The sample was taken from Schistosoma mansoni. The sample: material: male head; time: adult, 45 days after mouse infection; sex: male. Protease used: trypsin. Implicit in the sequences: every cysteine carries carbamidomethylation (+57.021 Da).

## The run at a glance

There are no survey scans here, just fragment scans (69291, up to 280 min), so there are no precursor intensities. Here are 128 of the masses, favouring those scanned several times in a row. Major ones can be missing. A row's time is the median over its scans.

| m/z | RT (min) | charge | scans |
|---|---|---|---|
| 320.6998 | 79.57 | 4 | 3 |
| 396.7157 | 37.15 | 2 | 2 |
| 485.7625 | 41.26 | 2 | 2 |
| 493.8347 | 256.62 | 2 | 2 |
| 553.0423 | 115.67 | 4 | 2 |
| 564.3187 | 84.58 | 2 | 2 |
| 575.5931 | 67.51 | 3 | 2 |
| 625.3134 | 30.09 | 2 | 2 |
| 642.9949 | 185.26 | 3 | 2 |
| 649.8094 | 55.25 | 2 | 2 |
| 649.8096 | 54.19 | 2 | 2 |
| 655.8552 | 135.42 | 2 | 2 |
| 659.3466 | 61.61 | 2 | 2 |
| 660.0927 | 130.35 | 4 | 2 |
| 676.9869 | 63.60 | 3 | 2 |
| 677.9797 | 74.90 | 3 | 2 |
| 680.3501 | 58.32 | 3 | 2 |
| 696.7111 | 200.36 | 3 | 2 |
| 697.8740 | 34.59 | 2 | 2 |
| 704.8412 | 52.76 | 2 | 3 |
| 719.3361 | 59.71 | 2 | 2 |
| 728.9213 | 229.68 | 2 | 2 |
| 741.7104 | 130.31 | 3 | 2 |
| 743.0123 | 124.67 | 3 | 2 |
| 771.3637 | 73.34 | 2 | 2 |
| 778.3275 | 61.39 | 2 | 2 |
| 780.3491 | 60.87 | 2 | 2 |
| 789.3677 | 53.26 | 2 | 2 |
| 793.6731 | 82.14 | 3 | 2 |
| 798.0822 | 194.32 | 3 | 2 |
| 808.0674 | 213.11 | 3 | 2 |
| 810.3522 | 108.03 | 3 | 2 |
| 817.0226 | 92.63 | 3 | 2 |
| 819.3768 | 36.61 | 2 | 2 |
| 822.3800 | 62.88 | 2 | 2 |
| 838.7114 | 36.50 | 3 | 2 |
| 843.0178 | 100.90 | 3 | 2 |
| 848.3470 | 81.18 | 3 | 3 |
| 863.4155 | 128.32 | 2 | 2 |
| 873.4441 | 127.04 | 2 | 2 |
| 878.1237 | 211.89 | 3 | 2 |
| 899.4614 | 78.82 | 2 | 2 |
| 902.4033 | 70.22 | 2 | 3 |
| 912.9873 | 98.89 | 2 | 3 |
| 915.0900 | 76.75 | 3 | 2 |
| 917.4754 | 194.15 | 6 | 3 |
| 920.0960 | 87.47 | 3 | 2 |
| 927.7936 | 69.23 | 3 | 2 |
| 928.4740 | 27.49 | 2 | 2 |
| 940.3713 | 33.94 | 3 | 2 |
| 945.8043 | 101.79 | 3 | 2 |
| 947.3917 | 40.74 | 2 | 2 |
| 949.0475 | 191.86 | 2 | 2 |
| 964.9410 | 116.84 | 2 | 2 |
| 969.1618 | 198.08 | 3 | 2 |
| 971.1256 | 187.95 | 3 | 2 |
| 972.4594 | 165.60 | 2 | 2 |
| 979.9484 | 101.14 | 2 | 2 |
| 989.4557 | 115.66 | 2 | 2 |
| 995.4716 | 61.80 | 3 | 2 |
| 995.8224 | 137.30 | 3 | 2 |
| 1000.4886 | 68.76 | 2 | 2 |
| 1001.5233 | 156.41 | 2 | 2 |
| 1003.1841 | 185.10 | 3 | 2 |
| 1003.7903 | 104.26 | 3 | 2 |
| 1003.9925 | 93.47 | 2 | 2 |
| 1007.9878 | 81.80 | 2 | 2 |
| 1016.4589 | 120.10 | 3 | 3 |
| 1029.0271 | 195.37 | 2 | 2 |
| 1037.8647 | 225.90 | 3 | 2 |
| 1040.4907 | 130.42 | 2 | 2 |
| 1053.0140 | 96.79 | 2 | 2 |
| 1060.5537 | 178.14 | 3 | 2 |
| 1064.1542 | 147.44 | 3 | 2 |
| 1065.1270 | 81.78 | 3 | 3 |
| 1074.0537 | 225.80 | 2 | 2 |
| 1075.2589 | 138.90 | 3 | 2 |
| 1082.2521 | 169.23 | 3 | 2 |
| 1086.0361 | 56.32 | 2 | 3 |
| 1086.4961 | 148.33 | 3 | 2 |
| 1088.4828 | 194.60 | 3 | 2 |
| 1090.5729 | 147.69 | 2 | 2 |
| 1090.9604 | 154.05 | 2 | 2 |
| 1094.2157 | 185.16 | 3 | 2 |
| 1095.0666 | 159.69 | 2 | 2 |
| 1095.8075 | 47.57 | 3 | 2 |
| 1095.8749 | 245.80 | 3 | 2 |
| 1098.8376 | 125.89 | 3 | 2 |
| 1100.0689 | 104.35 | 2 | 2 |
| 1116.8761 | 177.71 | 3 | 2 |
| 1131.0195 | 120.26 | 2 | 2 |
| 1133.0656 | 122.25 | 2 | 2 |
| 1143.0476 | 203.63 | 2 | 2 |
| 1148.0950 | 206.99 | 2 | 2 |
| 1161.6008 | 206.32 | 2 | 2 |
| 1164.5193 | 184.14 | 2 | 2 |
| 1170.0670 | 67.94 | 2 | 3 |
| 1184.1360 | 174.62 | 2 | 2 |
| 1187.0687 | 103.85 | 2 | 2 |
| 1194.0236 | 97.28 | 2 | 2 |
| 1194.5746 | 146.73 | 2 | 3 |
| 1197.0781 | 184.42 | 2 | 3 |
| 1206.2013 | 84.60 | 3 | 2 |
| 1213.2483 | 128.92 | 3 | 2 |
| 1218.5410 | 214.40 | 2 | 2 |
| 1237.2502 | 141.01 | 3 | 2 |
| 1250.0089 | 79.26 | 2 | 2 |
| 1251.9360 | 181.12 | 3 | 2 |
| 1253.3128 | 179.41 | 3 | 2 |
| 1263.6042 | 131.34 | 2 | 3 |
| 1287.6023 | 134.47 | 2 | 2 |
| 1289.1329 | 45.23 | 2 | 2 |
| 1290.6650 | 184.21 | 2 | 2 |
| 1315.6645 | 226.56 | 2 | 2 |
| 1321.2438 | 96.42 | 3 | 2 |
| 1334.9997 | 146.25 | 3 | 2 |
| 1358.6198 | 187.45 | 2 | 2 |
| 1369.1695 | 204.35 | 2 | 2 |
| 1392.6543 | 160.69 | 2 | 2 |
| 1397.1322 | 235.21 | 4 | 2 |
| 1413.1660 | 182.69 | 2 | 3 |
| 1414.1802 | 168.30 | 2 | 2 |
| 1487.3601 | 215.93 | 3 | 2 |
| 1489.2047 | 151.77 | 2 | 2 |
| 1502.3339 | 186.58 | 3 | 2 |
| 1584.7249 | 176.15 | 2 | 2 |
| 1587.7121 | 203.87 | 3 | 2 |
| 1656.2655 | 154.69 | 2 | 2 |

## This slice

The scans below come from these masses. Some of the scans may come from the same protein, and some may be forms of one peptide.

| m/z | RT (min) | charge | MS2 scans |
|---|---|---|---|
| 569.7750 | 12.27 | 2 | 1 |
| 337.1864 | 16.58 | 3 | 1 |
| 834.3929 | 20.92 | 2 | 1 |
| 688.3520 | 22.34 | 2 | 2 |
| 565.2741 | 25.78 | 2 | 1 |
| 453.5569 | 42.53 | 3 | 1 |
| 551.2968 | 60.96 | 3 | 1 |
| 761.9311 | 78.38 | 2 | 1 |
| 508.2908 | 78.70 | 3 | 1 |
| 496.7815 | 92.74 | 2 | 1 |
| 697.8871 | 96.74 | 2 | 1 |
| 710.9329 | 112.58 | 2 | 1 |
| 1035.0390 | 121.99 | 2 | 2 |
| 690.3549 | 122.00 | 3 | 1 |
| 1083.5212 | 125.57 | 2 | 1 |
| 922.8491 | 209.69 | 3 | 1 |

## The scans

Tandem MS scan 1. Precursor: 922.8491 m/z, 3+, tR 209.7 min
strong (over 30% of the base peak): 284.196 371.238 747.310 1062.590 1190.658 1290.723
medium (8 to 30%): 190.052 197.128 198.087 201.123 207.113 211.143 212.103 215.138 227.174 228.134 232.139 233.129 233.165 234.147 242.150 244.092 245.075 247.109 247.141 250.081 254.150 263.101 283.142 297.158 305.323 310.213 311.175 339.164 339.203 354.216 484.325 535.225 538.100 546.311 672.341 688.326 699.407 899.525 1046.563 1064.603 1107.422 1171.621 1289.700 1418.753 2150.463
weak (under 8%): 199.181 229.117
Candidate: GLLVDLLSVDNPLQVQYSIQSIPVR 90%
Protein: PBPe domain-containing protein (A0A3Q0KG89)
Peak assignments: 1062.590 is y9 | 1190.658 is y10 | 371.238 is y3 | 284.196 is b3 | 339.203 is internal PLQ | 1289.700 is y11 | 899.525 is y8 | 699.407 is y6 | 354.216 is y3-NH3 | 484.325 is y4 | 310.213 is internal IPV | 234.147 is y4-NH3^2+

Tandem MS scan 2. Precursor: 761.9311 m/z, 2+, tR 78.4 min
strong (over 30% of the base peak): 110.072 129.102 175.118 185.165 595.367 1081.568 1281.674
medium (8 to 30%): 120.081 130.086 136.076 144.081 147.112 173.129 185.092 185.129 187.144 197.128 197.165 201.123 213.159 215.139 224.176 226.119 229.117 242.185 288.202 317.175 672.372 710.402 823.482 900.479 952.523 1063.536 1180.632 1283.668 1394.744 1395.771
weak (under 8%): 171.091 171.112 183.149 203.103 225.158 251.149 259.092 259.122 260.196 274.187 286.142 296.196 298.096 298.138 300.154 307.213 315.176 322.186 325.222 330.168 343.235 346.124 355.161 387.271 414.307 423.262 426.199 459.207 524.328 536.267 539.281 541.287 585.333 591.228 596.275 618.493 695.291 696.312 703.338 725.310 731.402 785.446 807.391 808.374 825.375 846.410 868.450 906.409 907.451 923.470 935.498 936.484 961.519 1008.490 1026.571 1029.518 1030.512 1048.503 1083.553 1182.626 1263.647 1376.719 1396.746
Candidate: KLTVEEIDAHLVR 99%
Protein: Proteasome subunit alpha type-6 (A0A3Q0KVA6)
Peak assignments: 595.367 is y5 | 1081.568 is y9 | 175.118 is y1 | 110.072 is imm H | 1281.674 is y11 | 952.523 is y8 | 1180.632 is y10 | 823.482 is y7 | 710.402 is y6 | 1063.536 is y9-H2O | 1394.744 is y12 | 242.185 is b2 | 224.176 is b2-H2O | 1263.647 is y11-H2O | 524.328 is y4 | 274.187 is y2 | 225.158 is b2-NH3 | 343.235 is b3 | 322.186 is internal AHL | 459.207 is internal TVEE | 387.271 is y3 | 330.168 is internal TVE | 300.154 is internal IDA | 935.498 is y8-NH3 | 541.287 is y9^2+ | 325.222 is b3-H2O

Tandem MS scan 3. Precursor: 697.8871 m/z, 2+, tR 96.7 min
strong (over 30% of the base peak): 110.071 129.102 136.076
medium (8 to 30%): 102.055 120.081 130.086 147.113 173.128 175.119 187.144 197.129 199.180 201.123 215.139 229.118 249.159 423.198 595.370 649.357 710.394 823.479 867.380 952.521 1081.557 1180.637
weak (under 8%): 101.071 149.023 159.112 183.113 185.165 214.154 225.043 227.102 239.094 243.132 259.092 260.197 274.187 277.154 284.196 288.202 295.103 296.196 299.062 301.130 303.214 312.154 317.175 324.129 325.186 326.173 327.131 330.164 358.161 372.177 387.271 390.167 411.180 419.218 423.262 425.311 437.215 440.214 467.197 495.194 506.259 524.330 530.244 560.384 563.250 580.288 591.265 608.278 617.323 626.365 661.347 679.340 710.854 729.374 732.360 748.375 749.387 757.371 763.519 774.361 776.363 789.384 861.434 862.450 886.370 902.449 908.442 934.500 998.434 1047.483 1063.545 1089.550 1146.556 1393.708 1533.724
Against scan 2, the neutral mass is about 128.09 Da lighter. Recurring here: scan 2's y3, y4, y5, y6, y7, y8, y9 and y10.
Candidate: LTVEEIDAHLVR 99%
Protein: Proteasome subunit alpha type-6 (A0A3Q0KVA6)
Peak assignments: 110.071 is imm H | 175.119 is y1 | 595.370 is y5 | 197.129 is b2-H2O | 1081.557 is y9 | 710.394 is y6 | 215.139 is b2 | 102.055 is imm E | 952.521 is y8 | 187.144 is a2 | 823.479 is y7 | 1180.637 is y10 | 296.196 is b3-H2O | 1063.545 is y9-H2O | 524.330 is y4 | 358.161 is internal VEE | 274.187 is y2 | 387.271 is y3 | 437.215 is internal IDAH | 330.164 is internal TVE | 312.154 is internal TVE-H2O | 372.177 is internal EEI | 324.129 is internal DAH

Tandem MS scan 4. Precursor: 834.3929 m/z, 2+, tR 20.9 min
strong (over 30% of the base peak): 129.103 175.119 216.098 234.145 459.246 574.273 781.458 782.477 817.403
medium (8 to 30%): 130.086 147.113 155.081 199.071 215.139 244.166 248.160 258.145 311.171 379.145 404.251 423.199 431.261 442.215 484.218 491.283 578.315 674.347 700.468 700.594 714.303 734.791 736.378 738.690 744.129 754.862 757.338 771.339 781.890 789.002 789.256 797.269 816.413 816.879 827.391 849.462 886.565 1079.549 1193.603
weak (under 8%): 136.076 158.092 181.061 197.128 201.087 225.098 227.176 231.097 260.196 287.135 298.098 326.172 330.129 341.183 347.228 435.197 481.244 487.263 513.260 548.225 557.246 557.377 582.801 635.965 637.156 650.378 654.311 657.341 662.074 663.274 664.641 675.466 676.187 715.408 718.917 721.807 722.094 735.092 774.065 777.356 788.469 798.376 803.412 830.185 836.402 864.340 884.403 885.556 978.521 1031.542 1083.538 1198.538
Candidate: none found

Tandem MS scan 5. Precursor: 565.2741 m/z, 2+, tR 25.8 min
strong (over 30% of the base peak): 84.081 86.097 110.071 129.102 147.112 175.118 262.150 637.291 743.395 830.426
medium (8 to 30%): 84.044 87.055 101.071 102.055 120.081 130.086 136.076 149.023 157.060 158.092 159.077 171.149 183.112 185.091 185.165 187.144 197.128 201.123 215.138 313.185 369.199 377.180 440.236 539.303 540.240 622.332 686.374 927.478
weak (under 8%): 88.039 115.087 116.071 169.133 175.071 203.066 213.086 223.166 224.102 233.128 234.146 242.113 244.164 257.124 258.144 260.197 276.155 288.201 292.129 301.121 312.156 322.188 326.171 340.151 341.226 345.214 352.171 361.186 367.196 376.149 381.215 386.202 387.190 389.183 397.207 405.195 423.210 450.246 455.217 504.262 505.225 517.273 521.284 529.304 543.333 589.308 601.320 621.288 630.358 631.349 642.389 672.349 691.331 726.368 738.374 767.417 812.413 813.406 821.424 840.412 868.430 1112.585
Candidate: SDPSGFVAGHR 99%
Protein: Proteasome subunit alpha type-6 (A0A3Q0KVA6)
Peak assignments: 110.071 is imm H | 175.118 is y1 | 830.426 is y8 | 743.395 is y7 | 120.081 is imm F | 927.478 is y9 | 539.303 is y5 | 440.236 is y4 | 158.092 is y1-NH3 | 686.374 is y6 | 369.199 is y3 | 242.113 is internal PSG | 224.102 is internal PSG-H2O | 88.039 is imm D | 389.183 is internal PSGF | 175.071 is a2 | 203.066 is b2 | 423.210 is y4-NH3 | 813.406 is y8-NH3 | 812.413 is y8-H2O | 352.171 is y3-NH3 | 292.129 is internal SGF | 726.368 is y7-NH3

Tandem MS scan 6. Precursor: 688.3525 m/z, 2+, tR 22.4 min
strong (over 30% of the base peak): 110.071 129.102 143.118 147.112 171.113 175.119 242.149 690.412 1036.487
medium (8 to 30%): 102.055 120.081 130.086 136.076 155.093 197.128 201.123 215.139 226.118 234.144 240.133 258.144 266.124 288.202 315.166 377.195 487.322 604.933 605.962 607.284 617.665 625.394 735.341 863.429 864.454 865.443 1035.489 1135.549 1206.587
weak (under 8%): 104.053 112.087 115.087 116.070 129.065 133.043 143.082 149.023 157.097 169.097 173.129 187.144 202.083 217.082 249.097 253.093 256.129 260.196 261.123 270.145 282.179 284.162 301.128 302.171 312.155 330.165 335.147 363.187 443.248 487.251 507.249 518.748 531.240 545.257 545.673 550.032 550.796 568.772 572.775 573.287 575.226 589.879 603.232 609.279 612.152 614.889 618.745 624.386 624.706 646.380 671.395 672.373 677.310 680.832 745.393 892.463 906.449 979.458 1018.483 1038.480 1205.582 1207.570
Candidate: AVAVGDKQTEAMR 99%
Protein: Proteasome subunit alpha type-6 (A0A3Q0KVA6)
Peak assignments: 175.119 is y1 | 171.113 is b2 | 143.118 is a2 | 242.149 is b3 | 735.341 is y6 | 1035.489 is y9 | 607.284 is y5 | 377.195 is y3 | 102.055 is imm E | 863.429 is y7 | 112.087 is imm R-NH3 | 104.053 is imm M | 487.251 is internal KQTE | 1205.582 is y11

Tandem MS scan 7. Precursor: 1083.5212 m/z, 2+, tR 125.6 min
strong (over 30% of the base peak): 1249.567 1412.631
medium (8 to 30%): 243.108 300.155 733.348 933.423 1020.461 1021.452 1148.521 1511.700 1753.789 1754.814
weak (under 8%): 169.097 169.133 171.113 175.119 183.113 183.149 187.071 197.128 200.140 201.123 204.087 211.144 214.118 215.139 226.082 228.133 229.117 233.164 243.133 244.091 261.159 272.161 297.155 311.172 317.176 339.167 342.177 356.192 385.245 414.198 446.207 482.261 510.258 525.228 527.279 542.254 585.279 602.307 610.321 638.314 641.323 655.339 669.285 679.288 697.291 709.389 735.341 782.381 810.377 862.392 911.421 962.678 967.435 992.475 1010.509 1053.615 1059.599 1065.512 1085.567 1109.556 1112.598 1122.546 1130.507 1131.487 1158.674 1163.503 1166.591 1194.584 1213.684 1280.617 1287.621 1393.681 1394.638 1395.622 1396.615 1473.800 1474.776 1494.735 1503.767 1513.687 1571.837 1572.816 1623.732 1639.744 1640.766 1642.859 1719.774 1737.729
Candidate: IGEINQVYTQSAEMRPLGC 99%
Protein: Proteasome subunit alpha type-6 (A0A3Q0KVA6)
Peak assignments: 1412.631 is y12 | 1249.567 is y11 | 1511.700 is y13 | 300.155 is b3 | 1020.461 is y9 | 733.348 is y6 | 1148.521 is y10 | 1753.789 is y15 | 933.423 is y8 | 243.108 is internal NQ | 602.307 is y5 | 446.207 is y4 | 228.133 is internal IN | 862.392 is y7 | 171.113 is b2 | 1131.487 is y10-NH3 | 1639.744 is y14 | 356.192 is internal INQ | 342.177 is internal NQV | 211.144 is internal PL | 638.314 is b6-NH3 | 187.071 is internal GE | 183.149 is internal PL-CO | 527.279 is b5 | 272.161 is a3 | 200.140 is internal IN-CO | 655.339 is b6 | 414.198 is internal GEIN | 585.279 is y5-NH3 | 1287.621 is b12-NH3 | 243.133 is internal EI | 1130.507 is y10-H2O | 215.139 is internal EI-CO | 510.258 is b5-NH3

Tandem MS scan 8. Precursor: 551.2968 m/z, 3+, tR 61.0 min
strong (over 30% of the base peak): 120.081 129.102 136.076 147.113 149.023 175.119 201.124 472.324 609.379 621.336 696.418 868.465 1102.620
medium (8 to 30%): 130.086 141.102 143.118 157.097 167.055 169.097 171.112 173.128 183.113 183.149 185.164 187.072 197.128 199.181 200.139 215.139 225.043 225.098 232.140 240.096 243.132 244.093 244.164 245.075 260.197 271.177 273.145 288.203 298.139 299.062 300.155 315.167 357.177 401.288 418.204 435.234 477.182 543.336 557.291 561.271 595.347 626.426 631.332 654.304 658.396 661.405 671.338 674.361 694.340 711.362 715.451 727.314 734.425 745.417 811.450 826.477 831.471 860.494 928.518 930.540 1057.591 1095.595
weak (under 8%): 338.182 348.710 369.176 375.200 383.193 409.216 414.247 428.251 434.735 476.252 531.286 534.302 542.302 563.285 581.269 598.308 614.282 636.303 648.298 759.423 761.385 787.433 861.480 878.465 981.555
Candidate: KGELENIGDSHALIR 99%
Protein: ER membrane protein complex subunit 3 (A0A5K4EBT6)
Peak assignments: 175.119 is y1 | 868.465 is y8 | 472.324 is y4 | 609.379 is y5 | 696.418 is y6 | 288.203 is y2 | 315.167 is b3 | 654.304 is b6-NH3 | 401.288 is y3 | 671.338 is b6 | 1095.595 is y10 | 169.097 is b2-NH3 | 300.155 is internal GEL | 298.139 is b3-NH3 | 271.177 is y2-NH3 | 357.177 is internal LEN | 811.450 is y7 | 557.291 is b5 | 428.251 is b4 | 981.555 is y9 | 434.735 is y8^2+ | 348.710 is y6^2+

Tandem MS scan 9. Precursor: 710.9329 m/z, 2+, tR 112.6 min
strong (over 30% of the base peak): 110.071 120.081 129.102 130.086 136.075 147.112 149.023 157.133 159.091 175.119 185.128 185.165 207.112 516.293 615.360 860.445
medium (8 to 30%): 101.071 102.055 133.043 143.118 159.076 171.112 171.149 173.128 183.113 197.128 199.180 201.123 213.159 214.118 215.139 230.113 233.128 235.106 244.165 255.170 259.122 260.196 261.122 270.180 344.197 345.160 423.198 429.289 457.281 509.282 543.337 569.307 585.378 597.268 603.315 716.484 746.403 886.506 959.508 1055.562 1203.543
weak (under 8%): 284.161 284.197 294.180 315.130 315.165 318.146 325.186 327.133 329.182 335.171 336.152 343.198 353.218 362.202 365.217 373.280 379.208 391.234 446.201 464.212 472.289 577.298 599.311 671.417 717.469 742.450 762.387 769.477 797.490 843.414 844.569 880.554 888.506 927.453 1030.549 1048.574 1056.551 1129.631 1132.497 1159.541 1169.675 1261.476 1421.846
Candidate: SFTQLKPVFIIK 99%
Protein: PBPe domain-containing protein (A0A3Q0KG89)
Peak assignments: 129.102 is y1-H2O | 120.081 is imm F | 147.112 is y1 | 207.112 is a2 | 130.086 is y1-NH3 | 235.106 is b2 | 344.197 is b6-H2O^2+ | 101.071 is imm Q | 260.196 is y2 | 457.281 is internal PVFI | 446.201 is b4-H2O | 318.146 is b3-H2O | 577.298 is b5 | 1048.574 is b9 | 336.152 is b3 | 343.198 is internal TQL | 464.212 is b4 | 373.280 is y3 | 844.569 is y7 | 325.186 is internal TQL-H2O | 472.289 is internal KPVF

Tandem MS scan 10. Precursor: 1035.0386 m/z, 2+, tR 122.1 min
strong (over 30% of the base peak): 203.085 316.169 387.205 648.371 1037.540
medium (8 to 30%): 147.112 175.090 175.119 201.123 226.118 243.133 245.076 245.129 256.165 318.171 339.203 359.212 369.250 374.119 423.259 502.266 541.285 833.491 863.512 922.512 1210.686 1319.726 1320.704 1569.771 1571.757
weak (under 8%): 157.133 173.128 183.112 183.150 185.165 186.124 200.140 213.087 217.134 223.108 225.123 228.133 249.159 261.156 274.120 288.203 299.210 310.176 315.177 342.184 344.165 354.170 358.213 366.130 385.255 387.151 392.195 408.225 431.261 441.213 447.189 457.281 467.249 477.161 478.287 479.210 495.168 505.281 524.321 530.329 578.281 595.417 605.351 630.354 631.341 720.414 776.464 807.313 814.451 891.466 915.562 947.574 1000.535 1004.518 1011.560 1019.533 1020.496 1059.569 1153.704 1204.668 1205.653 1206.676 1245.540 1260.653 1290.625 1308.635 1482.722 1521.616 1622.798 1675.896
Candidate: AMLAISYDEELGKPQLYK 99%
Protein: Proteasome subunit alpha type-6 (A0A3Q0KVA6)
Peak assignments: 648.371 is y5 | 316.169 is b3 | 203.085 is b2 | 387.205 is b4 | 339.203 is internal PQL | 175.090 is a2 | 1569.771 is y13 | 833.491 is y7 | 359.212 is a4 | 147.112 is y1 | 423.259 is y3 | 502.266 is internal PQLY | 374.119 is internal DEE | 310.176 is y2 | 776.464 is y6 | 1204.668 is y10 | 366.130 is internal SYD | 495.168 is internal SYDE | 479.210 is internal ISYD | 299.210 is internal LGK | 631.341 is y5-NH3

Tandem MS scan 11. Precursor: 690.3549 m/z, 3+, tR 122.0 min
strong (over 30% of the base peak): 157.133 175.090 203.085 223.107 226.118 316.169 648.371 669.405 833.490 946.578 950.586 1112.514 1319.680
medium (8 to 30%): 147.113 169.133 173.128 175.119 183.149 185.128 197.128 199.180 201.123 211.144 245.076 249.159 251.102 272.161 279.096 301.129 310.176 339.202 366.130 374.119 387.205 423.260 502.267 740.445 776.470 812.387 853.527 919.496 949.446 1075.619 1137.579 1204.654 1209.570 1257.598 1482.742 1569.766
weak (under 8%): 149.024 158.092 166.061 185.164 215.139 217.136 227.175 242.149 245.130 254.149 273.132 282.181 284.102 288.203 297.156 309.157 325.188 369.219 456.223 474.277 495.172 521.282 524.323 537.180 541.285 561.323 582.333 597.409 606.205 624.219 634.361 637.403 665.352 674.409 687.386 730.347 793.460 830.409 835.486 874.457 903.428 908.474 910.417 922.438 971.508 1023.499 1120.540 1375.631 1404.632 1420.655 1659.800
The same neutral mass as scan 10, in a different charge state and at about the same time. Shared peaks include that scan's y1, y2, y3, y5, y6, y7, y10 and y13.
Candidate: AMLAISYDEELGKPQLYK 99%
Protein: Proteasome subunit alpha type-6 (A0A3Q0KVA6)
Peak assignments: 648.371 is y5 | 203.085 is b2 | 175.090 is a2 | 833.490 is y7 | 1319.680 is y11 | 316.169 is b3 | 946.578 is y8 | 1569.766 is y13 | 339.202 is internal PQL | 147.113 is y1 | 310.176 is y2 | 366.130 is internal SYD | 1075.619 is y9 | 374.119 is internal DEE | 1204.654 is y10 | 1482.742 is y12 | 502.267 is internal PQLY | 776.470 is y6 | 423.260 is y3 | 387.205 is b4 | 272.161 is internal AIS | 254.149 is internal AIS-H2O | 537.180 is internal YDEE | 495.172 is internal SYDE

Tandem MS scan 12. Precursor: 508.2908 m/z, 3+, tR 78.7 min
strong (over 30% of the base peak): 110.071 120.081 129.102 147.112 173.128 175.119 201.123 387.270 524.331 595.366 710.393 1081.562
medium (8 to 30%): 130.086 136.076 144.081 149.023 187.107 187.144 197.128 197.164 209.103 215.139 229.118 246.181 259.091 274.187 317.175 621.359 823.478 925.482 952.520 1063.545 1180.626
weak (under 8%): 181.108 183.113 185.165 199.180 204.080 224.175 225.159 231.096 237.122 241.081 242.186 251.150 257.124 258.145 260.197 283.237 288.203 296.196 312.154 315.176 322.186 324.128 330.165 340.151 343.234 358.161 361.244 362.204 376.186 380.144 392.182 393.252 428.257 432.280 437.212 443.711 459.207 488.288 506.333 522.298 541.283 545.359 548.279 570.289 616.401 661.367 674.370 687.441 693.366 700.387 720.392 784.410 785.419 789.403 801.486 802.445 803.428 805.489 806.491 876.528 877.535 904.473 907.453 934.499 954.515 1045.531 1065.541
Same neutral mass as scan 2, at another charge and at about the same time. Recurring here: that scan's y4, y5, y6, y7, y8, y9, y9^2+ and y10.
Candidate: KLTVEEIDAHLVR 99%
Protein: Proteasome subunit alpha type-6 (A0A3Q0KVA6)
Peak assignments: 595.366 is y5 | 110.071 is imm H | 710.393 is y6 | 524.331 is y4 | 1081.562 is y9 | 387.270 is y3 | 175.119 is y1 | 823.478 is y7 | 952.520 is y8 | 1063.545 is y9-H2O | 274.187 is y2 | 1180.626 is y10 | 330.165 is internal TVE | 437.212 is internal IDAH | 322.186 is internal AHL | 324.128 is internal DAH | 224.175 is b2-H2O | 242.186 is b2 | 693.366 is y6-NH3 | 225.159 is b2-NH3 | 700.387 is b6 | 358.161 is internal VEE | 459.207 is internal TVEE | 312.154 is internal TVE-H2O | 541.283 is y9^2+ | 343.234 is b3 | 340.151 is internal VEE-H2O

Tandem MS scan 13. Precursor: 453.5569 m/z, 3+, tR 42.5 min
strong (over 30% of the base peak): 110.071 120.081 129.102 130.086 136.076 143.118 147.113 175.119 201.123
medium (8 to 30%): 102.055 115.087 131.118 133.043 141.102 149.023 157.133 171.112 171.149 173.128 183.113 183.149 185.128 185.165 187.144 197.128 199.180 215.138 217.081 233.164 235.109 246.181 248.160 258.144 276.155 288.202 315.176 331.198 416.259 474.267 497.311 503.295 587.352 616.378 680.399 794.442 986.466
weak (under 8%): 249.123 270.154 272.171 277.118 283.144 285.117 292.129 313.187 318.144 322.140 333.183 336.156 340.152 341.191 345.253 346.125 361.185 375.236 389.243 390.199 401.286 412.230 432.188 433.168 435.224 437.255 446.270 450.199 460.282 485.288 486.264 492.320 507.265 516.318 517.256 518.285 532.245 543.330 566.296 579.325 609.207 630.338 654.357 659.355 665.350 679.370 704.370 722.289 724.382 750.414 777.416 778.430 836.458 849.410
Candidate: LQMHDNLCVTK 90%
Protein: PBPe domain-containing protein (A0A3Q0KG89)
Peak assignments: 129.102 is y1-H2O | 110.071 is imm H | 147.113 is y1 | 130.086 is y1-NH3 | 248.160 is y2 | 986.466 is y8 | 133.043 is imm C(cam) | 849.410 is y7 | 722.289 is b6-NH3 | 507.265 is y4

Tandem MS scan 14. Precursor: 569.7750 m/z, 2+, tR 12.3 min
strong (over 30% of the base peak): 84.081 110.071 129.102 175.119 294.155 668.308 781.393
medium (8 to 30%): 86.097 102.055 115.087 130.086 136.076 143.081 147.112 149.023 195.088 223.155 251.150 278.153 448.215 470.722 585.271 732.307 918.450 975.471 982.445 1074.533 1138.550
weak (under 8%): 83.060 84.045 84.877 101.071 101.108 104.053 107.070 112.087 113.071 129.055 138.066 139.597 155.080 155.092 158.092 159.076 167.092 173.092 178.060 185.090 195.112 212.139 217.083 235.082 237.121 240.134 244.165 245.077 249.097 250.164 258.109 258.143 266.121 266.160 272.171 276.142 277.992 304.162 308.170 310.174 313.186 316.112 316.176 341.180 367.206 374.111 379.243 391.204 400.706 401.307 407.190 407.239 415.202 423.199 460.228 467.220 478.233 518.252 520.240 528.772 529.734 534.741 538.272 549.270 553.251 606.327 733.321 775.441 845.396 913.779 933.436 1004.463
Candidate: VGHLM(ox)HGTDR 99%
Protein: Transmembrane protein 208 (A0A3Q0KQL0)
Peak assignments: 110.071 is imm H | 129.102 is a2 | 668.308 is y6-CH4SO | 294.155 is b3 | 781.393 is y7-CH4SO | 175.119 is y1 | 585.271 is y5 | 918.450 is y8-CH4SO | 975.471 is y9-CH4SO | 982.445 is y8 | 86.097 is imm L/I | 448.215 is y4 | 732.307 is y6 | 520.240 is y9^2+ | 845.396 is y7 | 276.142 is b3-H2O | 379.243 is a4 | 308.170 is internal GHL | 112.087 is imm R-NH3 | 104.053 is imm M | 423.199 is y7^2+ | 407.239 is b4 | 266.160 is a3 | 158.092 is y1-NH3

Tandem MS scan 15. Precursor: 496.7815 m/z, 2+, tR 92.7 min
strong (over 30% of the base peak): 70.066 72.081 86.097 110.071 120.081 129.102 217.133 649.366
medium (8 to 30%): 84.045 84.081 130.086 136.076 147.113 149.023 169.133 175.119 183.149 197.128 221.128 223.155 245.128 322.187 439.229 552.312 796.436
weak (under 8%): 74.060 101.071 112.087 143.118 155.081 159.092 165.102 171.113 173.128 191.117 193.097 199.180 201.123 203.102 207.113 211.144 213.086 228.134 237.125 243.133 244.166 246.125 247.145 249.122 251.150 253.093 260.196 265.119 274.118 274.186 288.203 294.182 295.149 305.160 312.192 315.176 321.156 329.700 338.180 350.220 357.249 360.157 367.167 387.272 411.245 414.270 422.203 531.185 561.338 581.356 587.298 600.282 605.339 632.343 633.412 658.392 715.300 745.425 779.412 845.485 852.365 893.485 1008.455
Candidate: VPFPLTYR 99%
Protein: ER membrane protein complex subunit 3 (A0A5K4EBT6)
Peak assignments: 70.066 is imm P | 649.366 is y5 | 120.081 is imm F | 86.097 is imm L/I | 72.081 is imm V | 217.133 is internal PF-CO | 136.076 is imm Y | 175.119 is y1 | 169.133 is a2 | 197.128 is b2 | 796.436 is y6 | 245.128 is internal PF | 552.312 is y4 | 439.229 is y3 | 183.149 is internal PL-CO | 893.485 is y7 | 211.144 is internal PL | 74.060 is imm T | 312.192 is internal PLT | 632.343 is y5-NH3 | 422.203 is y3-NH3 | 112.087 is imm R-NH3 | 237.125 is internal TY-CO | 338.180 is y2 | 321.156 is y2-NH3 | 265.119 is internal TY | 779.412 is y6-NH3 | 294.182 is internal PLT-H2O

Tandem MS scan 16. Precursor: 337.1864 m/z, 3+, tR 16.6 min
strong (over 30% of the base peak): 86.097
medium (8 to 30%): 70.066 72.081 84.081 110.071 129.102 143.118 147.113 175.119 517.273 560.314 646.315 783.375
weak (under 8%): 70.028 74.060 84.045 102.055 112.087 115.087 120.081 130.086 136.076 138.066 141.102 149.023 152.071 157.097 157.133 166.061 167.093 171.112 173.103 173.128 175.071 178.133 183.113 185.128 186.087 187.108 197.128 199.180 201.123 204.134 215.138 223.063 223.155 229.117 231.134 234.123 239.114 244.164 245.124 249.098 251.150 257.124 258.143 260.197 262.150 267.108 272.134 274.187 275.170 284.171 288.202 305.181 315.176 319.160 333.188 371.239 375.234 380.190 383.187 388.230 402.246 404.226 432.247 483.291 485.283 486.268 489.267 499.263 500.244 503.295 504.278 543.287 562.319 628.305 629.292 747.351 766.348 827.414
Candidate: LIHEENVR 99%
Protein: Transmembrane protein 208 (A0A3Q0KQL0)
Peak assignments: 86.097 is imm L/I | 110.071 is imm H | 72.081 is imm V | 783.375 is y6 | 175.119 is y1 | 517.273 is y4 | 646.315 is y5 | 251.150 is internal IH | 84.045 is imm E-H2O | 102.055 is imm E | 274.187 is y2 | 112.087 is imm R-NH3 | 267.108 is internal HE | 223.155 is internal IH-CO | 766.348 is y6-NH3 | 388.230 is y3 | 239.114 is internal HE-CO | 199.180 is a2 | 629.292 is y5-NH3 | 380.190 is internal IHE | 499.263 is y4-H2O | 249.098 is internal HE-H2O | 500.244 is y4-NH3 | 383.187 is y6-H2O^2+ | 628.305 is y5-H2O

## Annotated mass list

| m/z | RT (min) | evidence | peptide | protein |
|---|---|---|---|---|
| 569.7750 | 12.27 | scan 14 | VGHLM(ox)HGTDR | Transmembrane protein 208 (A0A3Q0KQL0) |
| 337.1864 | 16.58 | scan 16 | LIHEENVR | Transmembrane protein 208 (A0A3Q0KQL0) |
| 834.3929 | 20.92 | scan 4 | unknown | - |
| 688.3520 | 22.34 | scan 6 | AVAVGDKQTEAMR | Proteasome subunit alpha type-6 (A0A3Q0KVA6) |
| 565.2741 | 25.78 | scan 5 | SDPSGFVAGHR | Proteasome subunit alpha type-6 (A0A3Q0KVA6) |
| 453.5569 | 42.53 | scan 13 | LQMHDNLCVTK | PBPe domain-containing protein (A0A3Q0KG89) |
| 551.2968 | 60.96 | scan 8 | KGELENIGDSHALIR | ER membrane protein complex subunit 3 (A0A5K4EBT6) |
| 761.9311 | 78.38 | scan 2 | KLTVEEIDAHLVR | Proteasome subunit alpha type-6 (A0A3Q0KVA6) |
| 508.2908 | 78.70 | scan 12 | KLTVEEIDAHLVR | Proteasome subunit alpha type-6 (A0A3Q0KVA6) |
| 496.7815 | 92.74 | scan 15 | VPFPLTYR | ER membrane protein complex subunit 3 (A0A5K4EBT6) |
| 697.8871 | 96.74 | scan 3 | LTVEEIDAHLVR | Proteasome subunit alpha type-6 (A0A3Q0KVA6) |
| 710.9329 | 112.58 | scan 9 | SFTQLKPVFIIK | PBPe domain-containing protein (A0A3Q0KG89) |
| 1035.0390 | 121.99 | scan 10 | AMLAISYDEELGKPQLYK | Proteasome subunit alpha type-6 (A0A3Q0KVA6) |
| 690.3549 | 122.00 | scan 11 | AMLAISYDEELGKPQLYK | Proteasome subunit alpha type-6 (A0A3Q0KVA6) |
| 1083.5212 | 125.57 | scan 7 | IGEINQVYTQSAEMRPLGC | Proteasome subunit alpha type-6 (A0A3Q0KVA6) |
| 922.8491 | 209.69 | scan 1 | GLLVDLLSVDNPLQVQYSIQSIPVR | PBPe domain-containing protein (A0A3Q0KG89) |

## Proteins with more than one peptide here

- Scans 1, 9 and 13: 3 peptides of PBPe domain-containing protein (A0A3Q0KG89). These scans cover residues 57-81, 139-150 and 426-436 of its 480 residues.
- Scans 2, 3, 5, 6, 7, 10, 11 and 12: 6 peptides of Proteasome subunit alpha type-6 (A0A3Q0KVA6). These scans cover residues 119-179 and 231-243 of its 248 residues.
- Scans 8 and 15: 2 peptides of ER membrane protein complex subunit 3 (A0A5K4EBT6). These scans cover residues 41-55 and 138-145 of its 244 residues.
- Scans 14 and 16: 2 peptides of Transmembrane protein 208 (A0A3Q0KQL0). These scans cover residues 17-24 and 178-187 of its 193 residues.